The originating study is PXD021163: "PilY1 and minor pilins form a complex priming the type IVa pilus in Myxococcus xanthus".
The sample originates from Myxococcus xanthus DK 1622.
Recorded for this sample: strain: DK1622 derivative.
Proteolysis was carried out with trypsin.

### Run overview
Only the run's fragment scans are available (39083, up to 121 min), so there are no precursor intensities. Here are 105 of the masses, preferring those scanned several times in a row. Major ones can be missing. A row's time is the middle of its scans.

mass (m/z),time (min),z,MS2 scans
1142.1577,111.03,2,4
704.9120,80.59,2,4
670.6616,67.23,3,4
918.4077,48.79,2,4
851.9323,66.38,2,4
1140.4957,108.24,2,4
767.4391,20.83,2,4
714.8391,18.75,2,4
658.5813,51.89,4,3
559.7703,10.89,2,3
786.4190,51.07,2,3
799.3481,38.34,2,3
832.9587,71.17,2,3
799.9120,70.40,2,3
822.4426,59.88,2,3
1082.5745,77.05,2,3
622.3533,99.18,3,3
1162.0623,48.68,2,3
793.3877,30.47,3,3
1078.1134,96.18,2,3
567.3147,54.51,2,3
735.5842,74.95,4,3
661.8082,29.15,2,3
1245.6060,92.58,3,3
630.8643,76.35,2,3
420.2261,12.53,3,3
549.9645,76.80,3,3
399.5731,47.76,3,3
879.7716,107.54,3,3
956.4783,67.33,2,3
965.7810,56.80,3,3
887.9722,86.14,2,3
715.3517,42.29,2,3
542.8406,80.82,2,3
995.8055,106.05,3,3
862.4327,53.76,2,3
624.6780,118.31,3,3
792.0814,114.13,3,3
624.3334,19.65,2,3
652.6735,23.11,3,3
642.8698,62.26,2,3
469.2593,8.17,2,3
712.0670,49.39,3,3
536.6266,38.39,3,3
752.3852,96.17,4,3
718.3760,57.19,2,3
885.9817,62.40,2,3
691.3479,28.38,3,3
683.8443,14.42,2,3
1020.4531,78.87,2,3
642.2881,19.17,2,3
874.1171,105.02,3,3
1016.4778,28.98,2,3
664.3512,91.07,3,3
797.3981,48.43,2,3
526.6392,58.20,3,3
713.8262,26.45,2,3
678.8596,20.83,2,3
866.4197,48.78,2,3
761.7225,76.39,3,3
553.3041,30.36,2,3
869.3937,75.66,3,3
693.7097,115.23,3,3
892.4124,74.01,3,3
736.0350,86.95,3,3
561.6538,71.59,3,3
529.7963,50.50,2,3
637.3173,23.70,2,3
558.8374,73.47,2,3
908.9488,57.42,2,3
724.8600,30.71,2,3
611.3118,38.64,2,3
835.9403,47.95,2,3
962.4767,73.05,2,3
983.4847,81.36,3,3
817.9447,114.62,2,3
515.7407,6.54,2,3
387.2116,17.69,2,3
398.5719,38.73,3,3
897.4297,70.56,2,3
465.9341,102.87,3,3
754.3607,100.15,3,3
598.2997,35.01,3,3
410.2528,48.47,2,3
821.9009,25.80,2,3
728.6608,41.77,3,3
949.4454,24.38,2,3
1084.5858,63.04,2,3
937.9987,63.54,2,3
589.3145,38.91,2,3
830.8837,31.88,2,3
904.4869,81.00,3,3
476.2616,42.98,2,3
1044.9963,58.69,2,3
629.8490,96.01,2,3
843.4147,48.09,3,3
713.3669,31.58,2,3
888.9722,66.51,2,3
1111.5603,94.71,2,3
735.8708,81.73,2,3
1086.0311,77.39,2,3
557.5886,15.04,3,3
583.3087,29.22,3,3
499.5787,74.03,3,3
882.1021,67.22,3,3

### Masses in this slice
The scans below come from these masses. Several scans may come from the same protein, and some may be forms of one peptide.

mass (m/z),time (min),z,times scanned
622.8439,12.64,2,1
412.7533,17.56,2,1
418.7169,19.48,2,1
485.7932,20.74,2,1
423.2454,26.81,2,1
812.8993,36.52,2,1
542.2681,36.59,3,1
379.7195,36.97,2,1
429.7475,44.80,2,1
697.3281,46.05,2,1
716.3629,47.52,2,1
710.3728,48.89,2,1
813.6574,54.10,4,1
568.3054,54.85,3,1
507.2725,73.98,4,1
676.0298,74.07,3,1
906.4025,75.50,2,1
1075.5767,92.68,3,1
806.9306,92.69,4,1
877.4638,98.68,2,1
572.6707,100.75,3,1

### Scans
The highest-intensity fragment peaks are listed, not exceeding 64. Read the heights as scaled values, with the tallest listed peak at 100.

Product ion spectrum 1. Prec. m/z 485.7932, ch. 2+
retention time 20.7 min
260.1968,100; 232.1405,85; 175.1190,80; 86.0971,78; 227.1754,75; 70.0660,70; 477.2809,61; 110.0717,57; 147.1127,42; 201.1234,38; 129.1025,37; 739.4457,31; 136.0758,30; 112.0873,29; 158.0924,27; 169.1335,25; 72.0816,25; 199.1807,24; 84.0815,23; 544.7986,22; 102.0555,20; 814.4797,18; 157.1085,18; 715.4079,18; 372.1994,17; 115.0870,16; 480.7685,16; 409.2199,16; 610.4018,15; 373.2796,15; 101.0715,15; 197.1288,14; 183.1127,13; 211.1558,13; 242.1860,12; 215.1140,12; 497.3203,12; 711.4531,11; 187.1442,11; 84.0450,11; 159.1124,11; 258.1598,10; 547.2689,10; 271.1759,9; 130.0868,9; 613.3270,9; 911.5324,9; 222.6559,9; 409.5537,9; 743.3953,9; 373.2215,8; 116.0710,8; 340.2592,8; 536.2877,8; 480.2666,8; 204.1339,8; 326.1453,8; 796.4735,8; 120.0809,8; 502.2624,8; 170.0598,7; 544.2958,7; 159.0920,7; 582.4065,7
Peptide call: RVAGLIEGR, probable / RIVGALEGR, unlikely
From: Lipoprotein (MXAN_4400, Q1D450)
Fragment ions for the first candidate: 175.1190 [y1 +R], 232.1405 [y2 +G], 715.4079 [y7], 814.4797 [y8 +V], 497.3203 [b5], 610.4018 [b6 +I], 739.4457 [b7 +E], 796.4735 [b8 +G], 157.1085 [y1-H2O], 158.0924 [y1-NH3], 215.1140 [y2-NH3], 582.4065 [a6], 711.4531 [a7], 477.2809 [precursor-NH3^2], 72.0816 [immonium V], 84.0450 [immonium E-H2O], 86.0971 [immonium L/I], 102.0555 [immonium E], 112.0873 [immonium R-NH3]

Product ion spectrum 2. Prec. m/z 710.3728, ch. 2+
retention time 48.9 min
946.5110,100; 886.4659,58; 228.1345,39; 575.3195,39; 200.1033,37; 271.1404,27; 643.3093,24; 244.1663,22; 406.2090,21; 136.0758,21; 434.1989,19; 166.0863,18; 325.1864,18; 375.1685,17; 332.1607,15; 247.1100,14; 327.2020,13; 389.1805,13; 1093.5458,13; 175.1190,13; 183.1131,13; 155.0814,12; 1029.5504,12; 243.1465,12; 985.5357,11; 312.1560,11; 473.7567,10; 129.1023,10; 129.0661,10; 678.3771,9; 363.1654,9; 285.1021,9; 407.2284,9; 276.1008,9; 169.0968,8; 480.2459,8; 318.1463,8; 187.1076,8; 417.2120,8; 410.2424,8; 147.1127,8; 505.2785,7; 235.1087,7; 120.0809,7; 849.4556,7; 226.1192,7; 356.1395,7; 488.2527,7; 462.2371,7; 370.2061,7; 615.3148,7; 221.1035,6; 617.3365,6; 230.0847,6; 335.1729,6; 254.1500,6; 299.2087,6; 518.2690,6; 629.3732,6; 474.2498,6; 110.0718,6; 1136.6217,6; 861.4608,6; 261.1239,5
Peptide call: GAVVM(+15.99)PGYVNIGAR, probable
From: 2,3,4,5-tetrahydropyridine-2-carboxylate N-succinyltransferase (MXAN_6779, Q1CXH7)
Fragment ions: 175.1190 [y1 +R], 629.3732 [y6], 849.4556 [y8 +GY], 946.5110 [y9 +P], 473.7567 [y9^2], 1093.5458 [y10 +M(+15.99)], 129.0661 [b2 +GA], 228.1345 [b3 +V], 327.2020 [b4 +V], 1029.5504 [y10-CH4SO], 410.2424 [b5-CH4SO], 299.2087 [a4], 678.3771 [precursor-CH4SO^2], 318.1463 [internal-PGY], 417.2120 [internal-PGYV], 136.0758 [immonium Y]
Likely co-fragmented peptide: AGAAYVPVDPAYPK [z=2] - 147.1127 [y1], 200.1033 [b3], 244.1663 [y2], 271.1404 [b4], 407.2284 [y3], 575.3195 [y5], 886.4659 [y8], 985.5357 [y9]

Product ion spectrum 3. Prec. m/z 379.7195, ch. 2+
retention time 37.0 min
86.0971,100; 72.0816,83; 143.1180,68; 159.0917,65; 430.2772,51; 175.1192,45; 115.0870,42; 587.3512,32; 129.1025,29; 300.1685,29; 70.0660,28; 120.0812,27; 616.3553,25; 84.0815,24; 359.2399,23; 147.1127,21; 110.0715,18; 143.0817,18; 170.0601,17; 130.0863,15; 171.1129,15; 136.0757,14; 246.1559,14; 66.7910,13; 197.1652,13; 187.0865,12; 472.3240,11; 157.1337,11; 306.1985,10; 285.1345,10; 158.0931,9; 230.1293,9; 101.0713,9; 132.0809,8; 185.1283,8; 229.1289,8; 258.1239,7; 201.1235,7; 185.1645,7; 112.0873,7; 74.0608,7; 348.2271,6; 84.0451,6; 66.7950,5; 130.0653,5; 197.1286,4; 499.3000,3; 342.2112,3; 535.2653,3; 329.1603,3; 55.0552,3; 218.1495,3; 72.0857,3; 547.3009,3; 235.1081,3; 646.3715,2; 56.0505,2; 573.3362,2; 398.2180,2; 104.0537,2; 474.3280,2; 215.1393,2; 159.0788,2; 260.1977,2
Peptide call: AAWALAR, likely
Fragment ions: 175.1192 [y1 +R], 246.1559 [y2 +A], 359.2399 [y3 +L], 430.2772 [y4 +A], 616.3553 [y5 +W], 143.0817 [b2 +AA], 329.1603 [b3 +W], 158.0931 [y1-NH3], 229.1289 [y2-NH3], 342.2112 [y3-NH3], 300.1685 [y5-NH3^2], 115.0870 [a2], 157.1337 [internal-AL-CO], 185.1283 [internal-AL], 230.1293 [internal-AW-CO], 258.1239 [internal-AW], 86.0971 [immonium L/I], 112.0873 [immonium R-NH3], 159.0917 [immonium W]

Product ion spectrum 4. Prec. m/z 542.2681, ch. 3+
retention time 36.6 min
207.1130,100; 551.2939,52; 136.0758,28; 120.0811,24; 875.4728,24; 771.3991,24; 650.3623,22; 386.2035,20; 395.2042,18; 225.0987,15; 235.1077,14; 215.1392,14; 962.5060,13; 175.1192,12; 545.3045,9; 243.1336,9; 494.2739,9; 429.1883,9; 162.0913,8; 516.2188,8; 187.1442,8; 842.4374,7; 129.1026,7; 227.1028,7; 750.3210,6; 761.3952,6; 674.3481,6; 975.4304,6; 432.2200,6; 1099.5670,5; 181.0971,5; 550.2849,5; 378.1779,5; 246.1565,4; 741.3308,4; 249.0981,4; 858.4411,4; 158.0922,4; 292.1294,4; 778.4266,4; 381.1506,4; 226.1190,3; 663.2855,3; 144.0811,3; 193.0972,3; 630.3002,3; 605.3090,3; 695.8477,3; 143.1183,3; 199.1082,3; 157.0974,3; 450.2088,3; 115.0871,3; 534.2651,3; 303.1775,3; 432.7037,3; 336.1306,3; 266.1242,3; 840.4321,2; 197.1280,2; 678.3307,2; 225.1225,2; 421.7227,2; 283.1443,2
Peptide call: SFYQHSPQVGVGYR, confident
From: Lipoprotein (MXAN_4400, Q1D450)
Fragment ions: 175.1192 [y1 +R], 395.2042 [y3 +GY], 494.2739 [y4 +V], 551.2939 [y5 +G], 650.3623 [y6 +V], 778.4266 [y7 +Q], 875.4728 [y8 +P], 962.5060 [y9 +S], 1099.5670 [y10 +H], 550.2849 [y10^2], 695.8477 [y12^2 +YQ], 235.1077 [b2 +SF], 663.2855 [b5 +YQH], 750.3210 [b6 +S], 975.4304 [b8 +PQ], 158.0922 [y1-NH3], 378.1779 [y3-NH3], 534.2651 [y5-NH3], 761.3952 [y7-NH3], 858.4411 [y8-NH3], 605.3090 [y11-H2O^2], 207.1130 [a2], 129.1026 [internal-VG-CO], 157.0974 [internal-VG], 225.0987 [internal-HS], 226.1190 [internal-PQ], 266.1242 [internal-QH], 292.1294 [internal-YQ], 429.1883 [internal-YQH], 450.2088 [internal-QHSP], 516.2188 [internal-YQHS], 120.0811 [immonium F], 136.0758 [immonium Y]
Likely co-fragmented peptide: ELAPELGEAR [z=2] - 243.1336 [b2], 246.1565 [y2], 432.2200 [y4], 545.3045 [y5], 674.3481 [y6], 771.3991 [y7], 842.4374 [y8]

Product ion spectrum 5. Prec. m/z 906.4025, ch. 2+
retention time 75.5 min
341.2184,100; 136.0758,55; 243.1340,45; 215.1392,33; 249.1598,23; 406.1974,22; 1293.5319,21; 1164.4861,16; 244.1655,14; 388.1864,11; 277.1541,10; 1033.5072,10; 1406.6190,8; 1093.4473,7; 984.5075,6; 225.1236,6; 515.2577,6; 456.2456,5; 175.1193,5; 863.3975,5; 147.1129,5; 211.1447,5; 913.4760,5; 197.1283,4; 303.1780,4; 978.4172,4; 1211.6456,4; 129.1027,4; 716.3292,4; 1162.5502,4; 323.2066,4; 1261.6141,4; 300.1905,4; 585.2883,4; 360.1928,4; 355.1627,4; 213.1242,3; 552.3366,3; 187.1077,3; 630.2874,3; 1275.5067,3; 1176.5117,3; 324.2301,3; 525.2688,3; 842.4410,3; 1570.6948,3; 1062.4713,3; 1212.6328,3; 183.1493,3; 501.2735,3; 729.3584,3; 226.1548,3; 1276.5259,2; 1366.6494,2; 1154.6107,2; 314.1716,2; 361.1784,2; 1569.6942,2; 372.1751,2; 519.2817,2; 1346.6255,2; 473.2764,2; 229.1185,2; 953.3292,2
Peptide call: ELYIEADDFMEDPPK, confident
From: Glutamine--tRNA ligase (glnS, Q1D9U0)
Fragment ions: 147.1129 [y1 +K], 244.1655 [y2 +P], 341.2184 [y3 +P], 456.2456 [y4 +D], 585.2883 [y5 +E], 716.3292 [y6 +M], 863.3975 [y7 +F], 978.4172 [y8 +D], 1093.4473 [y9 +D], 1164.4861 [y10 +A], 1293.5319 [y11 +E], 1406.6190 [y12 +I], 243.1340 [b2 +EL], 406.1974 [b3 +Y], 519.2817 [b4 +I], 129.1027 [y1-H2O], 226.1548 [y2-H2O], 323.2066 [y3-H2O], 225.1236 [b2-H2O], 388.1864 [b3-H2O], 501.2735 [b4-H2O], 215.1392 [a2], 249.1598 [internal-LY-CO], 277.1541 [internal-LY], 314.1716 [internal-IEA], 136.0758 [immonium Y]

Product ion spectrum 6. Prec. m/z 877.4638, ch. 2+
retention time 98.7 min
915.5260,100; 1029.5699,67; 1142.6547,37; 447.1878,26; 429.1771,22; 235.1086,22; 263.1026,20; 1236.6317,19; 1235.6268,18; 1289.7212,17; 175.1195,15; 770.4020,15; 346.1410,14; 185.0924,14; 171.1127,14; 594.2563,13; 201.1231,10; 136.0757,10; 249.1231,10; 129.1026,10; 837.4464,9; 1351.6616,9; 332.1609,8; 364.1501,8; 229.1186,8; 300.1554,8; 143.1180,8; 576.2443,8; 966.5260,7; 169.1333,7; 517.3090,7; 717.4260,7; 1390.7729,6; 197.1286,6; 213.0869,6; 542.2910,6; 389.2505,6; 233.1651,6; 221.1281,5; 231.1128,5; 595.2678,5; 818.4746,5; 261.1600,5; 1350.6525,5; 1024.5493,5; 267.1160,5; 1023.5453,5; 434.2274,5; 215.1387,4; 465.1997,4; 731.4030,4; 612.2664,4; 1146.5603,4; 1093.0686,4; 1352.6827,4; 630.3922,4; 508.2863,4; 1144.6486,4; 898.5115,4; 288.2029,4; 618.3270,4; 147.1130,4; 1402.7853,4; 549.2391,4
Peptide call: DFTTFLNPTSLQTLR, confident
From: Glutamine--tRNA ligase (glnS, Q1D9U0)
Fragment ions: 175.1195 [y1 +R], 288.2029 [y2 +L], 389.2505 [y3 +T], 517.3090 [y4 +Q], 630.3922 [y5 +L], 717.4260 [y6 +S], 818.4746 [y7 +T], 915.5260 [y8 +P], 1029.5699 [y9 +N], 1142.6547 [y10 +L], 1289.7212 [y11 +F], 1390.7729 [y12 +T], 263.1026 [b2 +DF], 364.1501 [b3 +T], 465.1997 [b4 +T], 612.2664 [b5 +F], 346.1410 [b3-H2O], 447.1878 [b4-H2O], 594.2563 [b5-H2O], 235.1086 [a2], 197.1286 [internal-TL-H2O], 201.1231 [internal-SL], 215.1387 [internal-TL], 221.1281 [internal-FT-CO], 231.1128 [internal-FT-H2O], 233.1651 [internal-FL-CO], 249.1231 [internal-FT], 261.1600 [internal-FL]
Likely co-fragmented peptide: KQDAVLDPVLTVDPDSVSLEVFSR [z=3] - 508.2863 [y4], 542.2910 [b5], 770.4020 [b7], 837.4464 [y7], 966.5260 [b9], 1023.5453 [y9], 1235.6268 [y11], 1350.6525 [y12]

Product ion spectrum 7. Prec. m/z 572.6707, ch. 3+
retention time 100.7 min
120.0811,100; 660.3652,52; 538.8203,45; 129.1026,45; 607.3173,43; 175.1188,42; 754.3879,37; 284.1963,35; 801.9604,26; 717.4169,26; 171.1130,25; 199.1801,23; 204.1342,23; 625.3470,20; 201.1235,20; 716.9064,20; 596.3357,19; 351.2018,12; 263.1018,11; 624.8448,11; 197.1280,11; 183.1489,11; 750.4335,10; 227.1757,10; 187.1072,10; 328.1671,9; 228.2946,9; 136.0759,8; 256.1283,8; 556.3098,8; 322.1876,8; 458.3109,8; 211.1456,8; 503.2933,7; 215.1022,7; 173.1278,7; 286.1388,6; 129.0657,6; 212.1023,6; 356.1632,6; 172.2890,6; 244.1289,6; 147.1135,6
Peptide call: IGLIAGN(+0.98)GRLPFLFAR, confident
From: LpxI family protein (MXAN_4723, Q1D388)
Fragment ions: 175.1188 [y1 +R], 750.4335 [y6], 538.8203 [y9^2 +GRL], 596.3357 [y10^2 +N(+0.98)], 624.8448 [y11^2 +G], 660.3652 [y12^2 +A], 716.9064 [y13^2 +I], 801.9604 [y15^2 +GL], 171.1130 [b2 +IG], 284.1963 [b3 +L], 129.0657 [internal-AG], 183.1489 [internal-LP-CO], 199.1801 [internal-LI-CO], 211.1456 [internal-LP], 227.1757 [internal-LI], 120.0811 [immonium F]

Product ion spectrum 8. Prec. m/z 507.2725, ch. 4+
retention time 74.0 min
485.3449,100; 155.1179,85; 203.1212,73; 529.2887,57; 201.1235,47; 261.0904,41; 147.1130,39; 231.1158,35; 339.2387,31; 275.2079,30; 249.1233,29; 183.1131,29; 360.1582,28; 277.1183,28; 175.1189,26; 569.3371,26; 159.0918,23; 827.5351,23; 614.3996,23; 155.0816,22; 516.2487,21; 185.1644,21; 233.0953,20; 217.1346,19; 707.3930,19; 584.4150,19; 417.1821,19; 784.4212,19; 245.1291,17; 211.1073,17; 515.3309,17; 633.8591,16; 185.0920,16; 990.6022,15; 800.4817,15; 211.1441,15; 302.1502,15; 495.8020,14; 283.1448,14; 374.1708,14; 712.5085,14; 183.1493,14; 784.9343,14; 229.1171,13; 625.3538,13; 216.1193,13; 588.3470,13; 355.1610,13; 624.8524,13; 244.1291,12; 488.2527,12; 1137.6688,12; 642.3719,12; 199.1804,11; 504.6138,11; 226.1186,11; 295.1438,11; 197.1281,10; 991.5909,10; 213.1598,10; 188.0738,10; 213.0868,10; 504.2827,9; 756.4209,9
Peptide call: VMEVGPFEFYDKVPLKK, confident
From: 2,3,4,5-tetrahydropyridine-2-carboxylate N-succinyltransferase (MXAN_6779, Q1CXH7)
Fragment ions: 147.1130 [y1 +K], 275.2079 [y2 +K], 485.3449 [y4 +PL], 584.4150 [y5 +V], 712.5085 [y6 +K], 827.5351 [y7 +D], 990.6022 [y8 +Y], 495.8020 [y8^2], 1137.6688 [y9 +F], 569.3371 [y9^2], 633.8591 [y10^2 +E], 707.3930 [y11^2 +F], 504.2827 [y12^3 +P], 231.1158 [b2 +VM], 360.1582 [b3 +E], 516.2487 [b5 +VG], 624.8524 [y10-H2O^2], 203.1212 [a2], 488.2527 [a5], 302.1502 [internal-GPF], 339.2387 [internal-PLK], 374.1708 [internal-PFE], 417.1821 [internal-MEVG], 504.6138 [y12^3 iso1], 625.3538 [y10-H2O^2 iso1]

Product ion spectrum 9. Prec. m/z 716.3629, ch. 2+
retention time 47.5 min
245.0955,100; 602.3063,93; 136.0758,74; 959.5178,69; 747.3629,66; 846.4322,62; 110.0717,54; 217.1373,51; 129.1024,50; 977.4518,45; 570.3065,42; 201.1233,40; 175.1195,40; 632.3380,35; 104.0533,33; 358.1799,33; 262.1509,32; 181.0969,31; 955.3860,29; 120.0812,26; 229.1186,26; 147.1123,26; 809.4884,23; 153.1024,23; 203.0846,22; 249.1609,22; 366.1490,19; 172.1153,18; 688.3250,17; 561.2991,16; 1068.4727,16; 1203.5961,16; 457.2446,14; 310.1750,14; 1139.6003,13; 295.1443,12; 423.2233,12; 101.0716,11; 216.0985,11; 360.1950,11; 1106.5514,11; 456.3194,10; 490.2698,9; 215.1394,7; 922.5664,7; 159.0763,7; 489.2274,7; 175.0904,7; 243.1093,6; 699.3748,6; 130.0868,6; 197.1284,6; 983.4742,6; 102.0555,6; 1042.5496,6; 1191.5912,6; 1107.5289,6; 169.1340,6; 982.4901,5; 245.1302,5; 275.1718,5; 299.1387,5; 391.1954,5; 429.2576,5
Peptide call: VEPM(+15.99)LVDAAVESR, confident
From: Glutamine--tRNA ligase (glnS, Q1D9U0)
Fragment ions: 175.1195 [y1 +R], 262.1509 [y2 +S], 391.1954 [y3 +E], 561.2991 [y5 +AV], 632.3380 [y6 +A], 747.3629 [y7 +D], 846.4322 [y8 +V], 959.5178 [y9 +L], 1106.5514 [y10 +M(+15.99)], 1203.5961 [y11 +P], 602.3063 [y11^2], 229.1186 [b2 +VE], 1042.5496 [y10-CH4SO], 1139.6003 [y11-CH4SO], 570.3065 [y11-CH4SO^2], 201.1233 [a2], 358.1799 [internal-PM(+15.99)L], 360.1950 [internal-M(+15.99)LV], 102.0555 [immonium E], 104.0533 [immonium M]

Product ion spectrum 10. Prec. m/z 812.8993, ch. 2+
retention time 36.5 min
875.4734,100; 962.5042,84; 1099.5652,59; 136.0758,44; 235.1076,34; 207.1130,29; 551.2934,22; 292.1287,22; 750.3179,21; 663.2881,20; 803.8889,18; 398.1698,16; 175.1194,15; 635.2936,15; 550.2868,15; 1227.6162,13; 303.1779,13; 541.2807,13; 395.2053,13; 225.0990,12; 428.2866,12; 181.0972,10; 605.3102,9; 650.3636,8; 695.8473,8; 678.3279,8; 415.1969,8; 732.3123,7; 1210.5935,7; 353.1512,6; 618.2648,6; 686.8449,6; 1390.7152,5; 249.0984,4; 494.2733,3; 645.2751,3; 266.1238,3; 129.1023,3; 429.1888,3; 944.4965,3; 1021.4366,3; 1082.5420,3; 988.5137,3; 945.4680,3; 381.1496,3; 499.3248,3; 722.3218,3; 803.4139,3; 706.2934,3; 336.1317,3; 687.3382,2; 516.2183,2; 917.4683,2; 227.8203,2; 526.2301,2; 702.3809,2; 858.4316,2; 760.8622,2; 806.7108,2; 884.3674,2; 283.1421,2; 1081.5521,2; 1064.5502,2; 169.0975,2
Same neutral mass as scan 4, at another charge and at about the same time. Recurring here: scan 4's y4, y5, y6, y8, y9, y10, y10^2 and y12^2.
Peptide call: SFYQHSPQVGVGYR, confident
From: Lipoprotein (MXAN_4400, Q1D450)
Fragment ions: 175.1194 [y1 +R], 395.2053 [y3 +GY], 494.2733 [y4 +V], 551.2934 [y5 +G], 650.3636 [y6 +V], 875.4734 [y8 +PQ], 962.5042 [y9 +S], 1099.5652 [y10 +H], 550.2868 [y10^2], 1227.6162 [y11 +Q], 695.8473 [y12^2 +Y], 235.1076 [b2 +SF], 398.1698 [b3 +Y], 526.2301 [b4 +Q], 663.2881 [b5 +H], 750.3179 [b6 +S], 944.4965 [y9-H2O], 1081.5521 [y10-H2O], 1082.5420 [y10-NH3], 541.2807 [y10-H2O^2], 1210.5935 [y11-NH3], 605.3102 [y11-H2O^2], 686.8449 [y12-H2O^2], 687.3382 [y12-NH3^2], 760.8622 [y13-NH3^2], 645.2751 [b5-H2O], 732.3123 [b6-H2O], 207.1130 [a2], 635.2936 [a5], 722.3218 [a6], 803.8889 [precursor-H2O^2], 225.0990 [internal-HS], 266.1238 [internal-QH], 292.1287 [internal-YQ], 429.1888 [internal-YQH], 516.2183 [internal-YQHS], 136.0758 [immonium Y]

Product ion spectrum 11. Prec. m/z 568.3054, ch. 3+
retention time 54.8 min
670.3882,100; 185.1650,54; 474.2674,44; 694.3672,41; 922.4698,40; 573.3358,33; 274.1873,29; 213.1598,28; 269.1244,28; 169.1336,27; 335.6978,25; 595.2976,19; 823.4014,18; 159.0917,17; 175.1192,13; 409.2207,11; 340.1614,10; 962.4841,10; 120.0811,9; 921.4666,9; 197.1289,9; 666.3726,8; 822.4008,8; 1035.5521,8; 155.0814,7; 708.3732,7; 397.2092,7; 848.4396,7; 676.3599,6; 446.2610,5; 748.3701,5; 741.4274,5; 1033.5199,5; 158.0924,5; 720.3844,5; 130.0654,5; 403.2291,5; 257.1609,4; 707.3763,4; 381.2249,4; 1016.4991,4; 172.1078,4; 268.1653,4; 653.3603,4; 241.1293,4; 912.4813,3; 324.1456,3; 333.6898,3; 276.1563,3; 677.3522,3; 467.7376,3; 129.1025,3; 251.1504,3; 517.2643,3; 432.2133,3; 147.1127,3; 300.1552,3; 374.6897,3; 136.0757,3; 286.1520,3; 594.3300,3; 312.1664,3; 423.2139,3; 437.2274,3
Peptide call: GTLHWVPGNAPVAEVR, confident
From: Glutamine--tRNA ligase (glnS, Q1D9U0)
Fragment ions: 175.1192 [y1 +R], 274.1873 [y2 +V], 403.2291 [y3 +E], 474.2674 [y4 +A], 573.3358 [y5 +V], 670.3882 [y6 +P], 335.6978 [y6^2], 741.4274 [y7 +A], 912.4813 [y9 +GN], 409.2207 [b4], 595.2976 [b5 +W], 694.3672 [b6 +V], 848.4396 [b8 +PG], 962.4841 [b9 +N], 1033.5199 [b10 +A], 517.2643 [b10^2], 158.0924 [y1-NH3], 257.1609 [y2-NH3], 653.3603 [y6-NH3], 707.3763 [y13-H2O^2], 676.3599 [b6-H2O], 1016.4991 [b10-NH3], 381.2249 [a4], 666.3726 [a6], 155.0814 [internal-PG], 169.1336 [internal-VP-CO], 197.1289 [internal-VP], 251.1504 [internal-LH], 268.1653 [internal-APV], 269.1244 [internal-PGN], 300.1552 [internal-VAE], 324.1456 [internal-HW], 340.1614 [internal-PGNA], 397.2092 [internal-PVAE], 423.2139 [internal-HWV], 437.2274 [internal-LHW], 159.0917 [immonium W]

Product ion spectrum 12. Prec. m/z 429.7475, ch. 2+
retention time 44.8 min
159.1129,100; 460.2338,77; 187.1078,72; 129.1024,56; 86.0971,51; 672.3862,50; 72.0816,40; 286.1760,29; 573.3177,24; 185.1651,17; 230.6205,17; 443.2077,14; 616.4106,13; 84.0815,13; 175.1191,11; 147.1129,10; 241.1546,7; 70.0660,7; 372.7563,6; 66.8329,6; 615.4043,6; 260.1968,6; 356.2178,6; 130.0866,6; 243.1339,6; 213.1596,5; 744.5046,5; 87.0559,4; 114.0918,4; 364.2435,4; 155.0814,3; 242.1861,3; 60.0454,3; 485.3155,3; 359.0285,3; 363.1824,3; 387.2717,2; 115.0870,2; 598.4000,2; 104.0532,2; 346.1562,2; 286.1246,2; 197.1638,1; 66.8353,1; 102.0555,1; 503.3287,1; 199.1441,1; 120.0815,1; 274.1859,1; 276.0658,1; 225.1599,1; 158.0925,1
Peptide call: SVVIPGMR, confident
From: 2,3,4,5-tetrahydropyridine-2-carboxylate N-succinyltransferase (MXAN_6779, Q1CXH7)
Fragment ions: 175.1191 [y1 +R], 363.1824 [y3 +GM], 460.2338 [y4 +P], 230.6205 [y4^2], 573.3177 [y5 +I], 672.3862 [y6 +V], 187.1078 [b2 +SV], 286.1760 [b3 +V], 158.0925 [y1-NH3], 346.1562 [y3-NH3], 443.2077 [y4-NH3], 60.0454 [a1], 159.1129 [a2], 155.0814 [internal-PG], 185.1651 [internal-VI-CO], 199.1441 [internal-VV], 213.1596 [internal-VI], 286.1246 [internal-PGM], 70.0660 [immonium P], 72.0816 [immonium V], 86.0971 [immonium L/I], 104.0532 [immonium M]

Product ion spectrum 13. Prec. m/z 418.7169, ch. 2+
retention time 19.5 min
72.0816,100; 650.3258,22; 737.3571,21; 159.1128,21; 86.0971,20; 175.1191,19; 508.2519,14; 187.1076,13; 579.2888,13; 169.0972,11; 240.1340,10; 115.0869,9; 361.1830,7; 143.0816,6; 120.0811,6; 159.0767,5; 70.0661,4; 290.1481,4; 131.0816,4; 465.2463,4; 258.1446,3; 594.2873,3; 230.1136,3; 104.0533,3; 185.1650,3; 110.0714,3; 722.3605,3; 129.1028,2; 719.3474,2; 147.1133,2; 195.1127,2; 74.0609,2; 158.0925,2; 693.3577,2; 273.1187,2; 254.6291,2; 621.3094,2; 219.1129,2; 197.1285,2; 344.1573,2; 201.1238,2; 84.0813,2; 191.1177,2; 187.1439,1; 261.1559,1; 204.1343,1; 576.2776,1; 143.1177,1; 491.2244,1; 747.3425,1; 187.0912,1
Peptide call: VSAAFADR, confident
From: 2,3,4,5-tetrahydropyridine-2-carboxylate N-succinyltransferase (MXAN_6779, Q1CXH7)
Fragment ions: 175.1191 [y1 +R], 290.1481 [y2 +D], 361.1830 [y3 +A], 508.2519 [y4 +F], 254.6291 [y4^2], 579.2888 [y5 +A], 650.3258 [y6 +A], 737.3571 [y7 +S], 187.1076 [b2 +VS], 258.1446 [b3 +A], 158.0925 [y1-NH3], 273.1187 [y2-NH3], 344.1573 [y3-NH3], 491.2244 [y4-NH3], 719.3474 [y7-H2O], 169.0972 [b2-H2O], 240.1340 [b3-H2O], 159.1128 [a2], 115.0869 [internal-AA-CO], 131.0816 [internal-SA-CO], 143.0816 [internal-AA], 159.0767 [internal-SA], 191.1177 [internal-AF-CO], 219.1129 [internal-AF], 230.1136 [internal-SAA], 72.0816 [immonium V], 120.0811 [immonium F]

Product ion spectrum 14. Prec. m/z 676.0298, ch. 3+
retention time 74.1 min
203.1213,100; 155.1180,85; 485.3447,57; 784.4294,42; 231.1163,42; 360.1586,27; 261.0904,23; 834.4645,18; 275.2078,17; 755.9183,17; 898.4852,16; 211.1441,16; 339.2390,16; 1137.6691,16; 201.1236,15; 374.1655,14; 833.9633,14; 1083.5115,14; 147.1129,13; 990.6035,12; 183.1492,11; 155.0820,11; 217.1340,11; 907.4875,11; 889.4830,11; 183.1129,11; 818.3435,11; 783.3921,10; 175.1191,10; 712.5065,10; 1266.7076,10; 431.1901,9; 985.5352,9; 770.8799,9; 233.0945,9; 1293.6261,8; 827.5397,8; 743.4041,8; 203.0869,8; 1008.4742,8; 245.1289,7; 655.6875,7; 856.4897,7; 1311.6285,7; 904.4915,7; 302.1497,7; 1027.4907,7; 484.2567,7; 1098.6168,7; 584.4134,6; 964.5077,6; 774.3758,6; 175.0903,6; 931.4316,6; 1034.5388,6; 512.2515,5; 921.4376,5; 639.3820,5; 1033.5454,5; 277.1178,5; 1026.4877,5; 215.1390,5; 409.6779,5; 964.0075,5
Same neutral mass as scan 8, in a different charge state and at about the same time. Shared peaks include that scan's y1, y2, y4, y5, y6, y7, y8 and y9.
Peptide call: VMEVGPFEFYDKVPLKK, confident
From: 2,3,4,5-tetrahydropyridine-2-carboxylate N-succinyltransferase (MXAN_6779, Q1CXH7)
Fragment ions: 147.1129 [y1 +K], 275.2078 [y2 +K], 485.3447 [y4 +PL], 584.4134 [y5 +V], 712.5065 [y6 +K], 827.5397 [y7 +D], 990.6035 [y8 +Y], 1137.6691 [y9 +F], 1266.7076 [y10 +E], 755.9183 [y12^2 +PF], 784.4294 [y13^2 +G], 833.9633 [y14^2 +V], 898.4852 [y15^2 +E], 964.0075 [y16^2 +M], 231.1163 [b2 +VM], 360.1586 [b3 +E], 889.4830 [y15-H2O^2], 203.1213 [a2], 155.0820 [internal-GP], 183.1492 [internal-PL-CO], 211.1441 [internal-PL], 217.1340 [internal-PF-CO], 233.0945 [internal-ME-CO], 245.1289 [internal-PF], 261.0904 [internal-ME], 277.1178 [internal-FE], 302.1497 [internal-GPF], 339.2390 [internal-PLK], 431.1901 [internal-GPFE], 834.4645 [y14^2 iso1], 964.5077 [y16^2 iso1]
Likely co-fragmented peptide: RGDAAEM(+15.99)ALLELVDRPEK [z=3] - 743.4041 [y6], 818.3435 [b8], 856.4897 [y7], 931.4316 [b9], 985.5352 [y8], 1098.6168 [y9]

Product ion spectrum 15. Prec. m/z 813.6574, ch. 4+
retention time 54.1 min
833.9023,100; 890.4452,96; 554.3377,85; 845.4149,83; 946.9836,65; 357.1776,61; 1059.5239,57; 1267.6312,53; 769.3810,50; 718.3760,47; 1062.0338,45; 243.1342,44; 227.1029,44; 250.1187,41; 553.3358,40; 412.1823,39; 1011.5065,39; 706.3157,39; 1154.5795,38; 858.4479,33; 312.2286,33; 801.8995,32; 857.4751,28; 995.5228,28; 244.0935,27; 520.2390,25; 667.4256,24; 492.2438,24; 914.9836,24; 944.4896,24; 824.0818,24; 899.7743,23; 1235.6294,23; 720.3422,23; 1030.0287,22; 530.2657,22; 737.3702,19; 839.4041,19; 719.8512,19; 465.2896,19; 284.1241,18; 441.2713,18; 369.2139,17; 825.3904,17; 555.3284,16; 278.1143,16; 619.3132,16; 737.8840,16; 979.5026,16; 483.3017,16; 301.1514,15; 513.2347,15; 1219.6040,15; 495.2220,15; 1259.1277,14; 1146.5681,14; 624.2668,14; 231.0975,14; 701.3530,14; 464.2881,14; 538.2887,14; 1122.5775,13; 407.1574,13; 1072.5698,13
Peptide call: VVLENYPEGQTELLEVQNHPQKPEM(+15.99)GTR, confident
From: Glutamine--tRNA ligase (glnS, Q1D9U0)
Fragment ions: 706.3157 [y6], 1059.5239 [y9 +PQK], 530.2657 [y9^2], 719.8512 [y12^2 +QNH], 769.3810 [y13^2 +V], 833.9023 [y14^2 +E], 890.4452 [y15^2 +L], 946.9836 [y16^2 +L], 1011.5065 [y17^2 +E], 1062.0338 [y18^2 +T], 1154.5795 [y20^2 +GQ], 1267.6312 [y22^2 +PE], 845.4149 [y22^3], 899.7743 [y23^3 +Y], 312.2286 [b3 +VVL], 441.2713 [b4 +E], 718.3760 [b6 +NY], 995.5228 [y9-CH4SO], 801.8995 [y14-CH4SO^2], 825.3904 [y14-NH3^2], 858.4479 [y15-CH4SO^2], 914.9836 [y16-CH4SO^2], 979.5026 [y17-CH4SO^2], 1030.0287 [y18-CH4SO^2], 1122.5775 [y20-CH4SO^2], 538.2887 [b5-NH3], 701.3530 [b6-NH3], 227.1029 [internal-PE], 231.0975 [internal-TE], 243.1342 [internal-LE], 244.0935 [internal-EN], 250.1187 [internal-NY-CO], 278.1143 [internal-NY], 284.1241 [internal-PEG], 357.1776 [internal-LEN], 407.1574 [internal-ENY], 412.1823 [internal-PEGQ], 513.2347 [internal-PEGQT], 520.2390 [internal-LENY]

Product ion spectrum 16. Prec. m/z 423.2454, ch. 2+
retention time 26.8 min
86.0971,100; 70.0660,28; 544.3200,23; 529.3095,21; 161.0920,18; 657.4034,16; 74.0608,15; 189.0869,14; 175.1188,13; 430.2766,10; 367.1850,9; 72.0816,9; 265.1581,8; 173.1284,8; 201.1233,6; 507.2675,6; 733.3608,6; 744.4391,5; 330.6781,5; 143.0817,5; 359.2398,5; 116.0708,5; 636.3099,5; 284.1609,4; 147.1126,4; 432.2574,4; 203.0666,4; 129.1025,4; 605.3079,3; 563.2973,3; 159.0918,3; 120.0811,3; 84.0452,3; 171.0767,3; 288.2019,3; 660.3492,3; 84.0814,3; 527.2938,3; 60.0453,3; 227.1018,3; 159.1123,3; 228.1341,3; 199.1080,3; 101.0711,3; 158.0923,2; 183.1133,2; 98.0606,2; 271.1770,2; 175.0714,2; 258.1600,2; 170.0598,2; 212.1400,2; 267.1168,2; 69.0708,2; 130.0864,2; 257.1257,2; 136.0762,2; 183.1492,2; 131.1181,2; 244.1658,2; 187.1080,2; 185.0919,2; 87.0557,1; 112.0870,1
Peptide call: TSLNAALR, confident
From: 2,3,4,5-tetrahydropyridine-2-carboxylate N-succinyltransferase (MXAN_6779, Q1CXH7)
Fragment ions: 175.1188 [y1 +R], 288.2019 [y2 +L], 359.2398 [y3 +A], 430.2766 [y4 +A], 544.3200 [y5 +N], 657.4034 [y6 +L], 744.4391 [y7 +S], 189.0869 [b2 +TS], 158.0923 [y1-NH3], 271.1770 [y2-NH3], 527.2938 [y5-NH3], 171.0767 [b2-H2O], 284.1609 [b3-H2O], 74.0608 [a1], 161.0920 [a2], 143.0817 [internal-AA], 173.1284 [internal-SL-CO], 183.1133 [internal-SL-H2O], 201.1233 [internal-SL], 228.1341 [internal-LN], 257.1257 [internal-NAA], 60.0453 [immonium S], 86.0971 [immonium L/I], 87.0557 [immonium N], 112.0870 [immonium R-NH3]

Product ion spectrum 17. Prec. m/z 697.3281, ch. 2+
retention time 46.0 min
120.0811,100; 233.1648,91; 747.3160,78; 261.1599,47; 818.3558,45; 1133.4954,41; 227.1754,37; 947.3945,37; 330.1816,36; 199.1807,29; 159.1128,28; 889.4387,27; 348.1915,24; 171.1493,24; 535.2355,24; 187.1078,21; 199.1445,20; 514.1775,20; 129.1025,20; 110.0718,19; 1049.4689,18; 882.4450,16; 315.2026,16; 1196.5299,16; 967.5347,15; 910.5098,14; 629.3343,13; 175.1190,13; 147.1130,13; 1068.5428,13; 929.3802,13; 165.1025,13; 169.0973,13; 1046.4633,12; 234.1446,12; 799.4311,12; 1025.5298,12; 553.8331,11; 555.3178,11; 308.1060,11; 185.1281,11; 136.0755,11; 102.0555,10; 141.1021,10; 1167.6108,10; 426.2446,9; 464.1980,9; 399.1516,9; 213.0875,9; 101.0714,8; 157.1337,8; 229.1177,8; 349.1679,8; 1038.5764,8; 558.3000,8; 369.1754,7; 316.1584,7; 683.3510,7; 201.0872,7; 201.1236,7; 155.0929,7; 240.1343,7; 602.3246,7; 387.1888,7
Peptide call: LFSVEAPDADDSK, confident
From: Glutamine--tRNA ligase (glnS, Q1D9U0)
Fragment ions: 147.1130 [y1 +K], 234.1446 [y2 +S], 349.1679 [y3 +D], 464.1980 [y4 +D], 535.2355 [y5 +A], 747.3160 [y7 +PD], 818.3558 [y8 +A], 947.3945 [y9 +E], 1046.4633 [y10 +V], 1133.4954 [y11 +S], 261.1599 [b2 +LF], 348.1915 [b3 +S], 129.1025 [y1-H2O], 929.3802 [y9-H2O], 330.1816 [b3-H2O], 629.3343 [b6-H2O], 233.1648 [a2], 141.1021 [internal-AP-CO], 159.1128 [internal-SV-CO], 169.0973 [internal-AP], 187.1078 [internal-SV], 201.0872 [internal-EA], 201.1236 [internal-VE-CO], 213.0875 [internal-PD], 229.1177 [internal-VE], 387.1888 [internal-SVEA], 399.1516 [internal-PDAD], 514.1775 [internal-PDADD], 102.0555 [immonium E], 120.0811 [immonium F]
Likely co-fragmented peptide: ILVSVQADAAPGPR [z=2] - 175.1190 [y1], 227.1754 [b2], 426.2446 [y4], 683.3510 [y7], 882.4450 [y9], 1068.5428 [y11], 1167.6108 [y12]

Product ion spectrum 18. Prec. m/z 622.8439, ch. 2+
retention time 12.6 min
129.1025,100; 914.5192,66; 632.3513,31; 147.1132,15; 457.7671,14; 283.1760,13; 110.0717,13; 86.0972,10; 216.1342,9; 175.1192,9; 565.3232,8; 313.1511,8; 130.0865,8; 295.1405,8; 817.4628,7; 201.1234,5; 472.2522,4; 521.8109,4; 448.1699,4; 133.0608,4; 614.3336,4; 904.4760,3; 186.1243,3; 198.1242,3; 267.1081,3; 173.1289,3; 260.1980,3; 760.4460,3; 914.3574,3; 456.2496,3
Peptide call: DSKPGKPVFNR, confident
From: Glutamine--tRNA ligase (glnS, Q1D9U0)
Fragment ions: 175.1192 [y1 +R], 632.3513 [y5], 760.4460 [y6 +K], 817.4628 [y7 +G], 914.5192 [y8 +P], 457.7671 [y8^2], 521.8109 [y9^2 +K], 565.3232 [y10^2 +S], 313.1511 [b3-H2O], 614.3336 [precursor-NH3^2], 186.1243 [internal-GK], 198.1242 [internal-SK-H2O], 216.1342 [internal-SK], 283.1760 [internal-KPG]

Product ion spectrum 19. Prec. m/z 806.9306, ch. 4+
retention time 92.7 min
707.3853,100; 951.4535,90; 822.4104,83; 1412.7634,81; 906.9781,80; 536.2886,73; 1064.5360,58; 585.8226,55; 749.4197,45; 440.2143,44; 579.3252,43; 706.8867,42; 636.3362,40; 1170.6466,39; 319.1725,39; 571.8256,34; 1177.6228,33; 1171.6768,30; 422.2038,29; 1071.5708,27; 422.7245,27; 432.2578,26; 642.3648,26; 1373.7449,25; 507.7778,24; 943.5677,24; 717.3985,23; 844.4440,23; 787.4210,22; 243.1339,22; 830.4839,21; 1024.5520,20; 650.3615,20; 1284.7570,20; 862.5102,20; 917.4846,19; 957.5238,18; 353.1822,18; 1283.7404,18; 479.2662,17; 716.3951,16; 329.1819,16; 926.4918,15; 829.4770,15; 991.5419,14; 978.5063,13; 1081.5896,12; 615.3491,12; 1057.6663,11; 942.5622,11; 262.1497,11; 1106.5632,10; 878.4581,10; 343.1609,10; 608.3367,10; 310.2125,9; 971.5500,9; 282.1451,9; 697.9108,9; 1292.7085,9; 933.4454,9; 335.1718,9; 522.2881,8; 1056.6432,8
Peptide call: HVHLSGGVGLGGVLEPPSASPVIIEDGAFLGSR, confident
From: 2,3,4,5-tetrahydropyridine-2-carboxylate N-succinyltransferase (MXAN_6779, Q1CXH7)
Fragment ions: 262.1497 [y2 +SR], 319.1725 [y3 +G], 432.2578 [y4 +L], 579.3252 [y5 +F], 650.3615 [y6 +A], 707.3853 [y7 +G], 822.4104 [y8 +D], 951.4535 [y9 +E], 1064.5360 [y10 +I], 1177.6228 [y11 +I], 1373.7449 [y13 +PV], 906.9781 [y18^2], 787.4210 [b8], 844.4440 [b9 +G], 422.7245 [b9^2], 957.5238 [b10 +L], 479.2662 [b10^2], 507.7778 [b11^2 +G], 1071.5708 [b12 +G], 536.2886 [b12^2], 1170.6466 [b13 +V], 585.8226 [b13^2], 642.3648 [b14^2 +L], 1412.7634 [b15 +E], 706.8867 [b15^2], 926.4918 [b20^2], 1024.5520 [b22^2 +PV], 933.4454 [y9-H2O], 917.4846 [b20-H2O^2], 243.1339 [internal-LE], 282.1451 [internal-PPS], 310.2125 [internal-PVI], 343.1609 [internal-PSAS], 353.1822 [internal-PPSA], 440.2143 [internal-PPSAS]

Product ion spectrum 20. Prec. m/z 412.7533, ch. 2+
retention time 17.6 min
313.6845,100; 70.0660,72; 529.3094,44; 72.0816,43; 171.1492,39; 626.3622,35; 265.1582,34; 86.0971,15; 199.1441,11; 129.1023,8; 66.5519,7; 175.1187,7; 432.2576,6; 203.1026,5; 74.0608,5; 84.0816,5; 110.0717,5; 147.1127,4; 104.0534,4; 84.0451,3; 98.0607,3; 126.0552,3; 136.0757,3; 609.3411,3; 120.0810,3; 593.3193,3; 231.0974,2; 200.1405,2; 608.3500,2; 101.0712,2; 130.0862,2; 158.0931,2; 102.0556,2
Peptide call: VVPPGTVR, confident
From: 2,3,4,5-tetrahydropyridine-2-carboxylate N-succinyltransferase (MXAN_6779, Q1CXH7)
Fragment ions: 175.1187 [y1 +R], 432.2576 [y4 +GTV], 529.3094 [y5 +P], 265.1582 [y5^2], 626.3622 [y6 +P], 313.6845 [y6^2], 199.1441 [b2 +VV], 158.0931 [y1-NH3], 608.3500 [y6-H2O], 609.3411 [y6-NH3], 171.1492 [a2], 70.0660 [immonium P], 72.0816 [immonium V], 74.0608 [immonium T]

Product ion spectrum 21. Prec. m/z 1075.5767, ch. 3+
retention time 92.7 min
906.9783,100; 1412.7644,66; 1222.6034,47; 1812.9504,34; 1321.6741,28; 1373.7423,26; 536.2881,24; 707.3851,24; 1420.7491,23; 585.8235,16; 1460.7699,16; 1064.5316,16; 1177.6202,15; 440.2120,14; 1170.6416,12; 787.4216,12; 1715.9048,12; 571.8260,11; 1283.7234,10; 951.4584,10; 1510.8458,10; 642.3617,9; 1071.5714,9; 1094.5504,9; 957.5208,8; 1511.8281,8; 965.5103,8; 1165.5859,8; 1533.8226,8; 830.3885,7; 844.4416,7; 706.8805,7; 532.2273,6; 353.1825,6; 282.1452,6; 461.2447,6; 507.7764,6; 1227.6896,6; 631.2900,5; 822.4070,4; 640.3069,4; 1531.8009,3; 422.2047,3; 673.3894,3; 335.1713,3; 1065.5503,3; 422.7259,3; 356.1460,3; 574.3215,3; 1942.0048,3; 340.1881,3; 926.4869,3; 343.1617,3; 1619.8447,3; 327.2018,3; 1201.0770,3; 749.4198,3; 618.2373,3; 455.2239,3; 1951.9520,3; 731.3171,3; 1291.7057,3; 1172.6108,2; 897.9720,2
The same neutral mass as scan 19, in a different charge state and at about the same time. Recurring here: that scan's b20^2, y7, y8, y9, y10, y11, y13 and y18^2.
Peptide call: HVHLSGGVGLGGVLEPPSASPVIIEDGAFLGSR, confident
From: 2,3,4,5-tetrahydropyridine-2-carboxylate N-succinyltransferase (MXAN_6779, Q1CXH7)
Fragment ions: 707.3851 [y7], 822.4070 [y8 +D], 951.4584 [y9 +E], 1064.5316 [y10 +I], 1177.6202 [y11 +I], 1373.7423 [y13 +PV], 1460.7699 [y14 +S], 1531.8009 [y15 +A], 1715.9048 [y17 +PS], 1812.9504 [y18 +P], 906.9783 [y18^2], 1942.0048 [y19 +E], 787.4216 [b8], 844.4416 [b9 +G], 422.7259 [b9^2], 957.5208 [b10 +L], 507.7764 [b11^2 +G], 1071.5714 [b12 +G], 536.2881 [b12^2], 1170.6416 [b13 +V], 585.8235 [b13^2], 1283.7234 [b14 +L], 642.3617 [b14^2], 1412.7644 [b15 +E], 706.8805 [b15^2], 926.4869 [b20^2], 897.9720 [y18-H2O^2], 282.1452 [internal-PPS], 327.2018 [internal-GVGL], 340.1881 [internal-LEP], 343.1617 [internal-PSAS], 353.1825 [internal-PPSA], 440.2120 [internal-PPSAS]

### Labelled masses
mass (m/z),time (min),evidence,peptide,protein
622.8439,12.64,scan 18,DSKPGKPVFNR,glnS
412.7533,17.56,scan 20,VVPPGTVR,"2,3,4,5-tetrahydropyridine-2-carboxylate N-succinyltransferase (Q1CXH7)"
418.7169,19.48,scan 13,VSAAFADR,"2,3,4,5-tetrahydropyridine-2-carboxylate N-succinyltransferase (Q1CXH7)"
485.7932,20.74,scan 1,RVAGLIEGR,Lipoprotein (Q1D450)
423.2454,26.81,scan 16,TSLNAALR,"2,3,4,5-tetrahydropyridine-2-carboxylate N-succinyltransferase (Q1CXH7)"
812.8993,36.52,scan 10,SFYQHSPQVGVGYR,Lipoprotein (Q1D450)
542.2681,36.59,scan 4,SFYQHSPQVGVGYR,Lipoprotein (Q1D450)
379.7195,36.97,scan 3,AAWALAR (uncertain),-
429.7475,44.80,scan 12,SVVIPGMR,"2,3,4,5-tetrahydropyridine-2-carboxylate N-succinyltransferase (Q1CXH7)"
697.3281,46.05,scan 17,LFSVEAPDADDSK,glnS
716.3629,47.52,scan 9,VEPM(+15.99)LVDAAVESR,glnS
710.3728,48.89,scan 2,GAVVM(+15.99)PGYVNIGAR,"2,3,4,5-tetrahydropyridine-2-carboxylate N-succinyltransferase (Q1CXH7)"
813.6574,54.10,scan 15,VVLENYPEGQTELLEVQNHPQKPEM(+15.99)GTR,glnS
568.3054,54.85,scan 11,GTLHWVPGNAPVAEVR,glnS
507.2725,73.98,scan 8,VMEVGPFEFYDKVPLKK,"2,3,4,5-tetrahydropyridine-2-carboxylate N-succinyltransferase (Q1CXH7)"
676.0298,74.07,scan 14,VMEVGPFEFYDKVPLKK,"2,3,4,5-tetrahydropyridine-2-carboxylate N-succinyltransferase (Q1CXH7)"
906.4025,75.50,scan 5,ELYIEADDFMEDPPK,glnS
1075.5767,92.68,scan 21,HVHLSGGVGLGGVLEPPSASPVIIEDGAFLGSR,"2,3,4,5-tetrahydropyridine-2-carboxylate N-succinyltransferase (Q1CXH7)"
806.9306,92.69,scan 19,HVHLSGGVGLGGVLEPPSASPVIIEDGAFLGSR,"2,3,4,5-tetrahydropyridine-2-carboxylate N-succinyltransferase (Q1CXH7)"
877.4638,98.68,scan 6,DFTTFLNPTSLQTLR,glnS
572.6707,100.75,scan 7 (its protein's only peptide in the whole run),IGLIAGN(+0.98)GRLPFLFAR,LpxI family protein (Q1D388) (rests on one peptide)

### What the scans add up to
- Scans 1, 4 and 10: 2 peptides of Lipoprotein (MXAN_4400, Q1D450). These scans cover residues 101-114 and 147-155 of its 201 residues.
- Scans 2, 8, 12, 13, 14, 16, 19, 20 and 21: 7 peptides of 2,3,4,5-tetrahydropyridine-2-carboxylate N-succinyltransferase (MXAN_6779, Q1CXH7). These scans cover residues 17-24, 79-95, 104-111, 119-132, 154-186, 232-239 and 267-274 of its 280 residues.
- Scans 5, 6, 9, 11, 15, 17 and 18: 7 peptides of Glutamine--tRNA ligase (glnS, Q1D9U0). These scans cover residues 354-381, 388-402, 458-473, 478-505, 509-521 and 536-546 of its 562 residues.